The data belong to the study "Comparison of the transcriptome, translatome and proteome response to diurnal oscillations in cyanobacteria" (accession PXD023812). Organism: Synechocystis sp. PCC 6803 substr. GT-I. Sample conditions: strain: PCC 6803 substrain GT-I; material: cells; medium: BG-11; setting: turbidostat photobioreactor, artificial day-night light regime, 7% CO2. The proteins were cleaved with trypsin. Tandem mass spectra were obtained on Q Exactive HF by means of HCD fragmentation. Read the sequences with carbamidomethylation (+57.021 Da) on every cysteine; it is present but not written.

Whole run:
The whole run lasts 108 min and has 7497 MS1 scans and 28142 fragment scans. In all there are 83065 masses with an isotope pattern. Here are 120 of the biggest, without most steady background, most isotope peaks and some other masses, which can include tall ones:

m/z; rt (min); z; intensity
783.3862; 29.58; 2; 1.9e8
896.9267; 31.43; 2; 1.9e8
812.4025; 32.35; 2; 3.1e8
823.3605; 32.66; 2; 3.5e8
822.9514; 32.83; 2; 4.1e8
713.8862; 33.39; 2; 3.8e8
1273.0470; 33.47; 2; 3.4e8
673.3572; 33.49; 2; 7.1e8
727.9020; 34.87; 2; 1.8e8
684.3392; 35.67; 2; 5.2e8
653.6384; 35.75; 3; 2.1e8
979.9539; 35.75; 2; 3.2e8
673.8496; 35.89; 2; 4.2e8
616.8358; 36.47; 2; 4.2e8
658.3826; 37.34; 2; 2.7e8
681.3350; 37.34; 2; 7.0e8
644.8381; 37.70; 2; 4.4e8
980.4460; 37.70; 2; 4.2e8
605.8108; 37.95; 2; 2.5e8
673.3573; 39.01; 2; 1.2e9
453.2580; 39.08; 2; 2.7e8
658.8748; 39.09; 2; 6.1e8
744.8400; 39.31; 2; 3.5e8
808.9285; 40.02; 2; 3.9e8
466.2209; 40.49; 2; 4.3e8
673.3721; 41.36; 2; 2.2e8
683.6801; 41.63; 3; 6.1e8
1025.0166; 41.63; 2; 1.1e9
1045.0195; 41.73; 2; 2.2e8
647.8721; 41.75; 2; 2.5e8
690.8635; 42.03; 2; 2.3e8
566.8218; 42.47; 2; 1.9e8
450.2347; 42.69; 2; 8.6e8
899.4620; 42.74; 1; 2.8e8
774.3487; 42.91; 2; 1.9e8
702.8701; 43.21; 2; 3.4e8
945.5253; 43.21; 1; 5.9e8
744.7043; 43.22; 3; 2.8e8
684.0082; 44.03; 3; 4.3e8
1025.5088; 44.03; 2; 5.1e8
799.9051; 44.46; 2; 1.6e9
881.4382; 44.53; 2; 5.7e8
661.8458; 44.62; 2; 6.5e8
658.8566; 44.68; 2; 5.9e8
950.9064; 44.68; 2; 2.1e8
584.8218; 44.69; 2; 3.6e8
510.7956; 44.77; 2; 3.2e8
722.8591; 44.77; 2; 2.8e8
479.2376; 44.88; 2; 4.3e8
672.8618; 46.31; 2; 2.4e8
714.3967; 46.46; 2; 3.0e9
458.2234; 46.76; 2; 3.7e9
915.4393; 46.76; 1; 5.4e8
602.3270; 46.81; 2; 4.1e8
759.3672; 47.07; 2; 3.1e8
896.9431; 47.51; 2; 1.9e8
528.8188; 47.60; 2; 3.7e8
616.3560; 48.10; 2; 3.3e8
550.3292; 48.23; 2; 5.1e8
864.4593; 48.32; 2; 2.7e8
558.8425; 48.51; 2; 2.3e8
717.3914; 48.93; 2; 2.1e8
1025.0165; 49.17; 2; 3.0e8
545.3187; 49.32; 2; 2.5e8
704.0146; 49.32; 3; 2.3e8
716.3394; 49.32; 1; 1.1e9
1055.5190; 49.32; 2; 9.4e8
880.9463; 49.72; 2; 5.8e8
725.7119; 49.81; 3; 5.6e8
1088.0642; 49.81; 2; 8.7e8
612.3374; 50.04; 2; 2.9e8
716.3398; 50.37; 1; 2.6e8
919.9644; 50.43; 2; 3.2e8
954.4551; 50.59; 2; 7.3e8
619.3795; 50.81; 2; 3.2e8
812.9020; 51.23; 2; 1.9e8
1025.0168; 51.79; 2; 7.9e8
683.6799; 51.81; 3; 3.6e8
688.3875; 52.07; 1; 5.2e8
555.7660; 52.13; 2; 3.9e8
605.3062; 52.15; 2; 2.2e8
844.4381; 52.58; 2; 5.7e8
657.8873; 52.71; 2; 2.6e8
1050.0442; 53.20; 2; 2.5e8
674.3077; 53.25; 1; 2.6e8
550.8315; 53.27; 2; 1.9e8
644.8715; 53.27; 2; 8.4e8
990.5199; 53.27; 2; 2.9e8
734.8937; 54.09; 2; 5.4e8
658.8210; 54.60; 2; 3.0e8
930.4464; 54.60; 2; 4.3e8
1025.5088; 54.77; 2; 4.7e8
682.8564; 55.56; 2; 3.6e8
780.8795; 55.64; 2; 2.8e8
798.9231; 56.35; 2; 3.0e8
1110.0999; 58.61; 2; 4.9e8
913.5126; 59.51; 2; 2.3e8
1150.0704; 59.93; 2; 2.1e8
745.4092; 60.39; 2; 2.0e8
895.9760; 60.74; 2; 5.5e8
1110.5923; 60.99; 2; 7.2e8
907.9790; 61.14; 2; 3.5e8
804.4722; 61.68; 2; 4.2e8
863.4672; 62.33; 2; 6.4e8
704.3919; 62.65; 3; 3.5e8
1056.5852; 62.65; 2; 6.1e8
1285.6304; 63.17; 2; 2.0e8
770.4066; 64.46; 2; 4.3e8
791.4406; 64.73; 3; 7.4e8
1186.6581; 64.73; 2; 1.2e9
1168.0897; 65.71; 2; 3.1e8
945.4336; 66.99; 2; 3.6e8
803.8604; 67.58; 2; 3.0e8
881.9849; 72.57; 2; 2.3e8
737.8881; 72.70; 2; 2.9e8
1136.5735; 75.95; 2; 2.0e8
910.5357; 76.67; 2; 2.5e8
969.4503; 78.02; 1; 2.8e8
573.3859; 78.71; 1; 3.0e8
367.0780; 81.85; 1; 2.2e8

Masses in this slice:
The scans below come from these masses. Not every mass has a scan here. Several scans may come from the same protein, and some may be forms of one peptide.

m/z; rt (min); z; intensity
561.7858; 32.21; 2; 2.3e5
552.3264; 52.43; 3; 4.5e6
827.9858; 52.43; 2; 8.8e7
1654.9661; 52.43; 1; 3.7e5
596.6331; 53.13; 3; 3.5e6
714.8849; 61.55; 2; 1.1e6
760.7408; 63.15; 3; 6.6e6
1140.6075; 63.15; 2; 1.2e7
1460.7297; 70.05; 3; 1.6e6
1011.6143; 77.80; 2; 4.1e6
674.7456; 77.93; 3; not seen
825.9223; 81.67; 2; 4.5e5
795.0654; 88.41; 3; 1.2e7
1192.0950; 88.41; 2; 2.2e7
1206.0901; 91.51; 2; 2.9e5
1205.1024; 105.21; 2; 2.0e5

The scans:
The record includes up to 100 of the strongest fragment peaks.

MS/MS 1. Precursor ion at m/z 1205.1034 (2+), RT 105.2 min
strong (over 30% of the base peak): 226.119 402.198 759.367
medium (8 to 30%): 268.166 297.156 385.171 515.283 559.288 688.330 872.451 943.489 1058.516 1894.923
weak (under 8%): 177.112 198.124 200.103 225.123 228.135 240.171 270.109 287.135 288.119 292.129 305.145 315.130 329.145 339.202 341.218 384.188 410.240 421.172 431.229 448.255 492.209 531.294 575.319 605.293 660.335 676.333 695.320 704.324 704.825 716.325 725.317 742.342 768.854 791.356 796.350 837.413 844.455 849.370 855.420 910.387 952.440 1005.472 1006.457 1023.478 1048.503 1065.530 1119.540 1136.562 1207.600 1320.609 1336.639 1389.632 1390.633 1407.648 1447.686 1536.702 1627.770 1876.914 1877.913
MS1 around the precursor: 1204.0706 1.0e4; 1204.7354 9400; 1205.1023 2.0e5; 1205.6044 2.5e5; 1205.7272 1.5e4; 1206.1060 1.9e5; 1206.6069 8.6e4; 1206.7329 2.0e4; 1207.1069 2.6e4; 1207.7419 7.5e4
Assignment: [Delta:H(2)C(2)]-IQYQEALADFDSFLNLLPQAS
Confidence in the match: good
Runners-up: none close
From: CyanoQ (psbQ, P73048)
Fragment assignments: internal PQ-CO = 198.124; internal QA = 200.103; internal PQ = 226.119; internal LN = 228.135; a2 = 240.171; b2 = 268.166; y3-H2O = 287.135; y3-NH3 = 288.119; internal QY = 292.129; internal PQA = 297.156; y3 = 305.145; internal QEA = 329.145; internal LPQ = 339.202; internal LNL = 341.218; y4-H2O = 384.188; y4-NH3 = 385.171; y4 = 402.198; internal LPQA = 410.240; internal YQE = 421.172; b3 = 431.229; internal YQEA = 492.209; y5 = 515.283; a4 = 531.294; b4 = 559.288; a5 = 660.335; b5 = 688.330; b6-NH3 = 742.342; b6 = 759.367; a7 = 844.455; b7-NH3 = 855.420; b7 = 872.451; b8 = 943.489; b9 = 1058.516; b11 = 1320.609; b12-H2O = 1389.632; b12-H2O isotope = 1390.633; b12 = 1407.648; b13-H2O = 1536.702; b16-H2O = 1876.914; b16-H2O isotope = 1877.913; b16 = 1894.923

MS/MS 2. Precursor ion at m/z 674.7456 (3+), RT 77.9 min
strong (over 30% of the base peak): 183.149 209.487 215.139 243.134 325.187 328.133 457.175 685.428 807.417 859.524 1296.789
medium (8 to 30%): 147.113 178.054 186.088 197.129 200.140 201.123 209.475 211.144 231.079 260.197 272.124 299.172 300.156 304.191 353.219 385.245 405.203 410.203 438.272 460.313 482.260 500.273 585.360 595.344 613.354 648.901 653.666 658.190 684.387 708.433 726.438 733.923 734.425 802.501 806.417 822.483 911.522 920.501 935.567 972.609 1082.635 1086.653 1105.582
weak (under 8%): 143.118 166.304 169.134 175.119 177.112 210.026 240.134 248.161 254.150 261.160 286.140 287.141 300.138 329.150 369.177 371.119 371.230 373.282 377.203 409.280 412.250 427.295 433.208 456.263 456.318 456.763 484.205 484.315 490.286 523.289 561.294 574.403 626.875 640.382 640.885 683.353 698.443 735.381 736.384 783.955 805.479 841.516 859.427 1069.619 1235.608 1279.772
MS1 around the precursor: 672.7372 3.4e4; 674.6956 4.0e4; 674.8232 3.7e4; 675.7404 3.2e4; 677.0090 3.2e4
Assignment: LEGISLLPLNLGQTLSLLK
Confidence in the match: firm
Runners-up: none close
From: Slr0740 protein (slr0740, P72684)
Fragment assignments: y1 = 147.113; a2 = 215.139; b2 = 243.134; y2 = 260.197; internal LGQ = 299.172; b3 = 300.156; internal PLN = 325.187; internal GISL = 371.230; y3 = 373.282; internal ISLL = 427.295; internal LPLN = 438.272; y4 = 460.313; b5-H2O = 482.260; b5 = 500.273; a6 = 585.360; b6-H2O = 595.344; b6 = 613.354; y12-NH3 2+ = 640.382; y12-NH3 2+ isotope = 640.885; y12 2+ = 648.901; a7 = 698.443; b7-H2O = 708.433; b7 = 726.438; y7 = 802.501; b8-H2O = 805.479; y8-H2O = 841.516; y8 = 859.524; y9 = 972.609; y10-NH3 = 1069.619; y10 = 1086.653; y12-NH3 = 1279.772; y12 = 1296.789

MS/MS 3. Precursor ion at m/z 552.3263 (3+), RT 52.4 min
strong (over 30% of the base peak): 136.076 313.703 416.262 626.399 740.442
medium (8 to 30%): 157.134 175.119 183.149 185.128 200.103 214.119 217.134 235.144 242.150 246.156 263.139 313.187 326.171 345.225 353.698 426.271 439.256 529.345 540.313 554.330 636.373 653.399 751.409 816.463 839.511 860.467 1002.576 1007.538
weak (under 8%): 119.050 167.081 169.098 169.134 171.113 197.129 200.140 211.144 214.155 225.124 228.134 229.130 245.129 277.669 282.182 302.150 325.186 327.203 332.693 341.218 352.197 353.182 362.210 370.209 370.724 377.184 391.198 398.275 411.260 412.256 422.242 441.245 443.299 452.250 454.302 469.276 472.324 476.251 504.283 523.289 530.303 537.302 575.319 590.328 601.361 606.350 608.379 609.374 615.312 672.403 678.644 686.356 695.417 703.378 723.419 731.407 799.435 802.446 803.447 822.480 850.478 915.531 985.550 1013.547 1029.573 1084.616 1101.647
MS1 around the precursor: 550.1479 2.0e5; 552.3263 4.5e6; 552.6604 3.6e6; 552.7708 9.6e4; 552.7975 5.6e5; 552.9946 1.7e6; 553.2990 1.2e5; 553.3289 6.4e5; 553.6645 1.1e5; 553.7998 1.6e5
Assignment: IAQLQVYVNPIAVAR
Confidence in the match: firm
Runners-up: none close
From: CyanoQ (psbQ, P73048)
Fragment assignments: imm Y = 136.076; a2 = 157.134; internal AV = 171.113; y1 = 175.119; internal PI-CO = 183.149; b2 = 185.128; internal AQ = 200.103; internal QV-CO = 200.140; internal PI = 211.144; internal VN = 214.119; internal QL-CO = 214.155; internal QV = 228.134; y2-NH3 = 229.130; internal VY-CO = 235.144; internal QL = 242.150; y2 = 246.156; internal VY = 263.139; internal PIA = 282.182; b3 = 313.187; y6 2+ = 313.703; internal NPI = 325.186; internal LQV = 341.218; y3 = 345.225; y7-NH3 2+ = 362.210; internal QLQ = 370.209; y7 2+ = 370.724; internal YVN = 377.184; internal QVY = 391.198; a4 = 398.275; y4 = 416.262; b4 = 426.271; internal AQLQ = 441.245; internal QLQV = 469.276; internal VYVN = 476.251; internal LQVY = 504.283; y5 = 529.345; b5-NH3 = 537.302; b5 = 554.330; y6-NH3 = 609.374; y6 = 626.399; b6-NH3 = 636.373; b6 = 653.399; y7-NH3 = 723.419; y7 = 740.442; b7-NH3 = 799.435; b7 = 816.463; y8-NH3 = 822.480; y8 = 839.511; b8 = 915.531; y9-NH3 = 985.550; y9 = 1002.576; b9 = 1029.573; y10-NH3 = 1084.616; y10 = 1101.647

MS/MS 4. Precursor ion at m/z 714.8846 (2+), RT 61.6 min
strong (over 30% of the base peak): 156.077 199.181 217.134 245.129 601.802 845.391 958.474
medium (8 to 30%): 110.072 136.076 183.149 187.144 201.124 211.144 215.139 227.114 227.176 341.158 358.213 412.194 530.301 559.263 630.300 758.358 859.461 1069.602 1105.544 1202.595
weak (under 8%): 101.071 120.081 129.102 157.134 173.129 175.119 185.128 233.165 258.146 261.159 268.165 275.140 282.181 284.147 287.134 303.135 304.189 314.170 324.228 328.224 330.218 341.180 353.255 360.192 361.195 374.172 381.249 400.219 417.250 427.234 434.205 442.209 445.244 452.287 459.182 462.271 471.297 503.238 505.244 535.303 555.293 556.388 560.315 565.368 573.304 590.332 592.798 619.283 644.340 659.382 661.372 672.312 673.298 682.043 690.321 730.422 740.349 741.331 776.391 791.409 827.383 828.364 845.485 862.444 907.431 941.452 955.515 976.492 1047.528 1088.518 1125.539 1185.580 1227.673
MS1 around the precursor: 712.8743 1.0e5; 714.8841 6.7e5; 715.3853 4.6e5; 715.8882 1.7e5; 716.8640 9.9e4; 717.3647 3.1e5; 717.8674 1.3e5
Assignment: LLPFISQAFANAH
Confidence in the match: firm
Runners-up: none close
From: Sll0854 protein (sll0854, P73746)
Fragment assignments: imm Q = 101.071; imm H = 110.072; imm F = 120.081; y1 = 156.077; internal IS-CO = 173.129; internal LP-CO = 183.149; a2 = 199.181; internal IS = 201.124; internal LP = 211.144; internal PF-CO = 217.134; y2 = 227.114; b2 = 227.176; internal FI-CO = 233.165; internal PF = 245.129; internal FI = 261.159; internal SQA = 287.134; b3 = 324.228; y3 = 341.158; internal LPF = 358.213; internal ISQA = 400.219; y4 = 412.194; internal SQAF = 434.205; internal PFIS = 445.244; b4 = 471.297; y5 = 559.263; internal PFISQ = 573.304; y11-H2O 2+ = 592.798; y11 2+ = 601.802; y6 = 630.300; internal PFISQA = 644.340; y7-NH3 = 741.331; y7 = 758.358; y8-H2O = 827.383; y8-NH3 = 828.364; y8 = 845.391; y9-NH3 = 941.452; y9 = 958.474; y10-NH3 = 1088.518; y10 = 1105.544; y11-NH3 = 1185.580; y11 = 1202.595

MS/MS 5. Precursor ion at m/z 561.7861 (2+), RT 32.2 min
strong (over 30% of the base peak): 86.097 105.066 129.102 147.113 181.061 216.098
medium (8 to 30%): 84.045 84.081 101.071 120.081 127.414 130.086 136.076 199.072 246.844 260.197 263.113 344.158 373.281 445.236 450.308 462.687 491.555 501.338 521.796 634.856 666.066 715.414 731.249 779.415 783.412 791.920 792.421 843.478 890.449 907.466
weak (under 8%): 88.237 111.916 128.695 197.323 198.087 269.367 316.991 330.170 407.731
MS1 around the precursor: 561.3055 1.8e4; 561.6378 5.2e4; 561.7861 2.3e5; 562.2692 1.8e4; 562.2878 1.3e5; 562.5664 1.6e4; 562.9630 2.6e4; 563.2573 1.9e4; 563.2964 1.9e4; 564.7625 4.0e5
Assignment: SQQMM[Oxidation]QLLK
Confidence in the match: tentative
Runners-up: SQQM[Oxidation]MQLLK, tentative
The site of the modification is ambiguous.
From: Sll0854 protein (sll0854, P73746)
Fragment assignments, assuming the first: imm Q-NH3 = 84.045; imm K-NH3 = 84.081; imm L/I = 86.097; imm Q = 101.071; y1-H2O = 129.102; y1-NH3 = 130.086; y1 = 147.113; b2-H2O = 198.087; b2-NH3 = 199.072; b2 = 216.098; y2 = 260.197; b3 = 344.158; y3 = 373.281; y4 = 501.338; y6-CH4SO = 715.414; y6 = 779.415; y7-CH4SO = 843.478; y7-NH3 = 890.449; y7 = 907.466

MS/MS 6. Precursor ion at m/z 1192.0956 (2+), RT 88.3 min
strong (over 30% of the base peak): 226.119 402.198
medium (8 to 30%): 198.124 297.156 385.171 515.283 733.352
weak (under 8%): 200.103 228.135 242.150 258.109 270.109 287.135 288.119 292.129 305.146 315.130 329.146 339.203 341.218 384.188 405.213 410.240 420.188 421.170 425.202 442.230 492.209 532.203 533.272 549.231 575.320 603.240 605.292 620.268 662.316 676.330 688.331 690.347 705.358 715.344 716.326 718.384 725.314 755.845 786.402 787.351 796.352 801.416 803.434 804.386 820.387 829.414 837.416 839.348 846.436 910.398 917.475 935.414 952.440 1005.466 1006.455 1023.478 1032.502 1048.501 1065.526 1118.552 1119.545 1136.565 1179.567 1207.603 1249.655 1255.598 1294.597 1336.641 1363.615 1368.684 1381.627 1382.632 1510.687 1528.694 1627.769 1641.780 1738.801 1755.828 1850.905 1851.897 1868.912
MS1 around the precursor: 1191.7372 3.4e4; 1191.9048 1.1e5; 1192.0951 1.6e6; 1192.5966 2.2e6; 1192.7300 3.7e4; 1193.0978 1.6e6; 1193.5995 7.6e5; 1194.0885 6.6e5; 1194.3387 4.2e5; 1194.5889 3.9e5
Compared with scan 1, this peptide measures about 26.02 Da lighter. The peaks in common include that scan's y3, y4 and y5. Shifted by that mass: that scan's b2 to 242.150, b3 to 405.213, b4 to 533.272, b5 to 662.316, b6 to 733.352.
Assignment: IQYQEALADFDSFLNLLPQAS
Confidence in the match: firm
Runners-up: none close
From: CyanoQ (psbQ, P73048)
Fragment assignments: internal PQ-CO = 198.124; internal QA = 200.103; internal PQ = 226.119; internal LN = 228.135; b2 = 242.150; internal QE = 258.109; y3-H2O = 287.135; y3-NH3 = 288.119; internal QY = 292.129; internal PQA = 297.156; y3 = 305.146; internal QEA = 329.146; internal LPQ = 339.203; internal LNL = 341.218; y4-H2O = 384.188; y4-NH3 = 385.171; y4 = 402.198; b3 = 405.213; internal LPQA = 410.240; internal QYQ = 420.188; internal YQE = 421.170; internal QEAL = 442.230; internal YQEA = 492.209; y5 = 515.283; b4 = 533.272; internal QYQE = 549.231; b5 = 662.316; a6 = 705.358; b6-H2O = 715.344; b6-NH3 = 716.326; b6 = 733.352; b7-NH3 = 829.414; b7 = 846.436; b8 = 917.475; b9 = 1032.502; b10 = 1179.567; b11 = 1294.597; b12-H2O = 1363.615; b12 = 1381.627; b12 isotope = 1382.632; b13-H2O = 1510.687; b13 = 1528.694; b14 = 1641.780; b15-NH3 = 1738.801; b15 = 1755.828; y17 = 1850.905; y17 isotope = 1851.897; b16 = 1868.912

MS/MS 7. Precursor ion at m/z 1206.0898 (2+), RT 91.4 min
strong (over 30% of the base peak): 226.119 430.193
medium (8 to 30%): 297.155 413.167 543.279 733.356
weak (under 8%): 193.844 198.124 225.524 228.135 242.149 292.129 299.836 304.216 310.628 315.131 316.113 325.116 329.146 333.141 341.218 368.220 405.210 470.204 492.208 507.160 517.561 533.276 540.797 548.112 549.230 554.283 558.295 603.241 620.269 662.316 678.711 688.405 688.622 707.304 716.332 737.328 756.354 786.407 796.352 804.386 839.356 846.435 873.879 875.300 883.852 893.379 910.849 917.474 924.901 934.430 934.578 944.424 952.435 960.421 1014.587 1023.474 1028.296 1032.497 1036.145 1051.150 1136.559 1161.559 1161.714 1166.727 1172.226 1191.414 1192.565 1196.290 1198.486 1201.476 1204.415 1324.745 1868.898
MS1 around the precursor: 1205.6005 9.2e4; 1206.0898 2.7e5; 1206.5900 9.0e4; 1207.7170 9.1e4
Relative to scan 6, this peptide measures about 27.99 Da heavier. Recurring here: scan 6's b3, b4, b5, b6, b7, b8, b9 and b16. Shifted by that mass: scan 6's y3 to 333.141, y4 to 430.193, y5 to 543.279.
Assignment: IQYQEALADFDSFLNLLPQAS[Formyl]
Confidence in the match: good
Runners-up: none close
From: CyanoQ (psbQ, P73048)
Fragment assignments: internal PQ-CO = 198.124; internal PQ = 226.119; internal LN = 228.135; b2 = 242.149; internal QY = 292.129; internal PQA = 297.155; y3-H2O = 315.131; y3-NH3 = 316.113; internal QEA = 329.146; y3 = 333.141; internal LNL = 341.218; b3 = 405.210; y4-NH3 = 413.167; y4 = 430.193; internal YQEA = 492.208; b4 = 533.276; y5 = 543.279; internal QYQE = 549.230; b5 = 662.316; b6-NH3 = 716.332; b6 = 733.356; b7 = 846.435; b8 = 917.474; b9 = 1032.497; b10-H2O = 1161.559; b16 = 1868.898

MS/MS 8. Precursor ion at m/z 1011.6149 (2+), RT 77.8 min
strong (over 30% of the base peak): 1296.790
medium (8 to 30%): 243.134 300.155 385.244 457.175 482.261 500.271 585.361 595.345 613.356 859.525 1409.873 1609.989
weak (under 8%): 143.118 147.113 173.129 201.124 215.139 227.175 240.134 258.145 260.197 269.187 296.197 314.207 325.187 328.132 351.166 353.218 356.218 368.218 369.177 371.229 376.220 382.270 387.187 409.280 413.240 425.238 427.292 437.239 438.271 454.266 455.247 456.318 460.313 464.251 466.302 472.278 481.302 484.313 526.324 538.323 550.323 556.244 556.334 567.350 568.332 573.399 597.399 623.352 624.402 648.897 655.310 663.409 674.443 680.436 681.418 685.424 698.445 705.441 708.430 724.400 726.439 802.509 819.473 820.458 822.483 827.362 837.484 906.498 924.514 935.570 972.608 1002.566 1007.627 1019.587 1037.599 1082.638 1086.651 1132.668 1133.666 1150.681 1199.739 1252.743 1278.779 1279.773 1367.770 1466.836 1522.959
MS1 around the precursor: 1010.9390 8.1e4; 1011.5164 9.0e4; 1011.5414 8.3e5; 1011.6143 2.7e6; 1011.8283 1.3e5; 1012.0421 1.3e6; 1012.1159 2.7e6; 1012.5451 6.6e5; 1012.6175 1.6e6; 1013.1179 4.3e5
The same neutral mass as scan 2, at another charge and at about the same time. Recurring here: that scan's y2, y4, y7, y8, y9, y10, y12 and y12 2+.
Assignment: LEGISLLPLNLGQTLSLLK
Confidence in the match: firm
Runners-up: none close
From: Slr0740 protein (slr0740, P72684)
Fragment assignments: y1 = 147.113; internal IS-CO = 173.129; internal IS = 201.124; a2 = 215.139; internal LL = 227.175; internal GIS-H2O = 240.134; b2 = 243.134; internal GIS = 258.145; y2 = 260.197; internal ISL-H2O = 296.197; b3 = 300.155; internal ISL = 314.207; internal PLN = 325.187; internal GISL = 371.229; a4 = 385.244; internal EGIS = 387.187; b4 = 413.240; internal ISLL = 427.292; internal LPLN = 438.271; y4 = 460.313; a5 = 472.278; b5-H2O = 482.261; b5 = 500.271; y5 = 573.399; a6 = 585.361; b6-H2O = 595.345; b6 = 613.356; internal PLNLGQ = 623.352; y12 2+ = 648.897; y6 = 674.443; a7 = 698.445; y13 2+ = 705.441; b7-H2O = 708.430; b7 = 726.439; y7 = 802.509; y8 = 859.525; y9 = 972.608; y10 = 1086.651; y11 = 1199.739; y12-H2O = 1278.779; y12-NH3 = 1279.773; y12 = 1296.790; y13 = 1409.873; y14 = 1522.959; y15 = 1609.989

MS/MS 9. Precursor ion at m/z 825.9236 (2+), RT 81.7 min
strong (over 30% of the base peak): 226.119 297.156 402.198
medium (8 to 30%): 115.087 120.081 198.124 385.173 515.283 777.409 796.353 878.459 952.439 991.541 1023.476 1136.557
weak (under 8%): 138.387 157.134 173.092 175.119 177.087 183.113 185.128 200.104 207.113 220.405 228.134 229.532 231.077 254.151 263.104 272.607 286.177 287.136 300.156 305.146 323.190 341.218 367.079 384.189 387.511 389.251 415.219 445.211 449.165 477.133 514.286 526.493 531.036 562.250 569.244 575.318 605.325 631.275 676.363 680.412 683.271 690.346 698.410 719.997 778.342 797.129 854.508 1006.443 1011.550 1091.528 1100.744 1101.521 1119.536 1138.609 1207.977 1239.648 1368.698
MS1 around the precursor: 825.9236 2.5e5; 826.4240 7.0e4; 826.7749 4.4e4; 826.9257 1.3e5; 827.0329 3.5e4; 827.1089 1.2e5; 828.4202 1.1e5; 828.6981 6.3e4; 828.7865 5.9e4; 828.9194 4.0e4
Relative to scan 6, this peptide measures about 732.34 Da lighter. The peaks in common include scan 6's y3, y4 and y5. Shifted by that mass: scan 6's b8 to 185.128 (b2 here), b9 to 300.156 (b3 here), b11 to 562.250 (b5 here), b13 to 796.353 (b7 here), b15 to 1023.476 (b9 here).
Assignment: LADFDSFLNLLPQAS
Confidence in the match: firm
Runners-up: none close
From: CyanoQ (psbQ, P73048)
Fragment assignments: imm F = 120.081; a2 = 157.134; y2 = 177.087; b2 = 185.128; internal PQ-CO = 198.124; internal QA = 200.104; internal PQ = 226.119; internal LN = 228.134; internal DF = 263.104; y3-H2O = 287.136; internal PQA = 297.156; b3 = 300.156; y3 = 305.146; internal LNL = 341.218; y4-H2O = 384.189; y4-NH3 = 385.173; y4 = 402.198; internal ADFD = 449.165; y5 = 515.283; b5 = 562.250; b6-H2O = 631.275; b7-H2O = 778.342; b7 = 796.353; b9-NH3 = 1006.443; b9 = 1023.476; b10-NH3 = 1119.536; b10 = 1136.557

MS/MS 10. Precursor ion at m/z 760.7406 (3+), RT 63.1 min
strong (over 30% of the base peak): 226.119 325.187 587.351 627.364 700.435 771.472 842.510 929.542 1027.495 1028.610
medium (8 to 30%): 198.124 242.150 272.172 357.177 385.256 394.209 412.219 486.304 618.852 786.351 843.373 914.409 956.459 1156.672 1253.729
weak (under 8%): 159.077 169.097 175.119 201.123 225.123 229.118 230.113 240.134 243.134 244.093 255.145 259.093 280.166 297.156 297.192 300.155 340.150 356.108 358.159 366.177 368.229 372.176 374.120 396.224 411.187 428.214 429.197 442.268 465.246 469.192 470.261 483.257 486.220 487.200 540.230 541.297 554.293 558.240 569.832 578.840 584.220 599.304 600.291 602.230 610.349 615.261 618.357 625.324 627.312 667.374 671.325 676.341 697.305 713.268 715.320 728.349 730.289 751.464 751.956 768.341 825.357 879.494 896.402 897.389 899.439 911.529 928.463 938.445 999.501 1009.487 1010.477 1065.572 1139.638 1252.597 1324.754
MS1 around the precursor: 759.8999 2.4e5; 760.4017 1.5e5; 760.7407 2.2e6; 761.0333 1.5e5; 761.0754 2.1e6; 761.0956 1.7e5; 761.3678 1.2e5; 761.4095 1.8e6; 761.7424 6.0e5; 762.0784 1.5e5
Assignment: IQDLEEDLAPQVSAALTTLPR
Confidence in the match: firm
Runners-up: none close
From: Slr0111 protein (slr0111, Q55887)
Fragment assignments: internal SA = 159.077; internal AP = 169.097; y1 = 175.119; internal PQ-CO = 198.124; internal DL-CO = 201.123; b2-NH3 = 225.123; internal PQ = 226.119; internal DL = 229.118; internal SAA = 230.113; b2 = 242.150; internal LE = 243.134; internal QD = 244.093; y2-NH3 = 255.145; internal EE = 259.093; y2 = 272.172; internal APQ = 297.156; internal DLA = 300.155; internal PQV = 325.187; b3-NH3 = 340.150; internal EED-H2O = 356.108; b3 = 357.177; internal DLE = 358.159; y3-NH3 = 368.229; internal LEE = 372.176; internal EED = 374.120; y3 = 385.256; internal APQV = 396.224; internal PQVS = 412.219; internal EDLA = 429.197; a4 = 442.268; b4 = 470.261; internal PQVSA = 483.257; internal QDLE = 486.220; y4 = 486.304; internal DLEE = 487.200; internal PQVSAA = 554.293; y11-H2O 2+ = 569.832; y11 2+ = 578.840; y5 = 587.351; b5 = 599.304; y12-H2O 2+ = 618.357; y12-NH3 2+ = 618.852; y12 2+ = 627.364; y6 = 700.435; b6 = 728.349; y7 = 771.472; b7-H2O = 825.357; y8 = 842.510; b7 = 843.373; y9-H2O = 911.529; a8 = 928.463; y9 = 929.542; b8-H2O = 938.445; b8 = 956.459; a9 = 999.501; b9-H2O = 1009.487; b9-NH3 = 1010.477; b9 = 1027.495; y10 = 1028.610; y11-NH3 = 1139.638; y11 = 1156.672; b11 = 1252.597; y12 = 1253.729; y13 = 1324.754

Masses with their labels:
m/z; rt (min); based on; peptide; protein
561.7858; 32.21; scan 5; SQQMM[Oxidation]QLLK (site uncertain); Sll0854 protein (P73746)
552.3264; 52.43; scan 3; IAQLQVYVNPIAVAR; psbQ
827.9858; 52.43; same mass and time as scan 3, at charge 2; IAQLQVYVNPIAVAR; psbQ
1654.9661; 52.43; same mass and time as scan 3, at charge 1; IAQLQVYVNPIAVAR; psbQ
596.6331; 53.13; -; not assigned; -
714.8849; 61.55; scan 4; LLPFISQAFANAH; Sll0854 protein (P73746)
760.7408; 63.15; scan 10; IQDLEEDLAPQVSAALTTLPR; Slr0111 protein (Q55887)
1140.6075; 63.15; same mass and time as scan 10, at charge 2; IQDLEEDLAPQVSAALTTLPR; Slr0111 protein (Q55887)
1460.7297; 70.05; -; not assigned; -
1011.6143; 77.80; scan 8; LEGISLLPLNLGQTLSLLK; Slr0740 protein (P72684)
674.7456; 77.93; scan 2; LEGISLLPLNLGQTLSLLK; Slr0740 protein (P72684)
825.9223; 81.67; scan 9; LADFDSFLNLLPQAS; psbQ
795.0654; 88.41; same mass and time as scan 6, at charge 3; IQYQEALADFDSFLNLLPQAS; psbQ
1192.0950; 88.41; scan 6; IQYQEALADFDSFLNLLPQAS; psbQ
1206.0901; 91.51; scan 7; IQYQEALADFDSFLNLLPQAS[Formyl]; psbQ
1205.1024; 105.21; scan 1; [Delta:H(2)C(2)]-IQYQEALADFDSFLNLLPQAS; psbQ

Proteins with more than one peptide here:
- Scans 1, 3, 6, 7 and 9: 3 peptides of CyanoQ (psbQ, P73048). These scans cover residues 38-52 and 129-149 of its 149 residues.
- Scans 4 and 5: 2 peptides of Sll0854 protein (sll0854, P73746). These scans cover residues 216-224 and 296-308 of its 308 residues.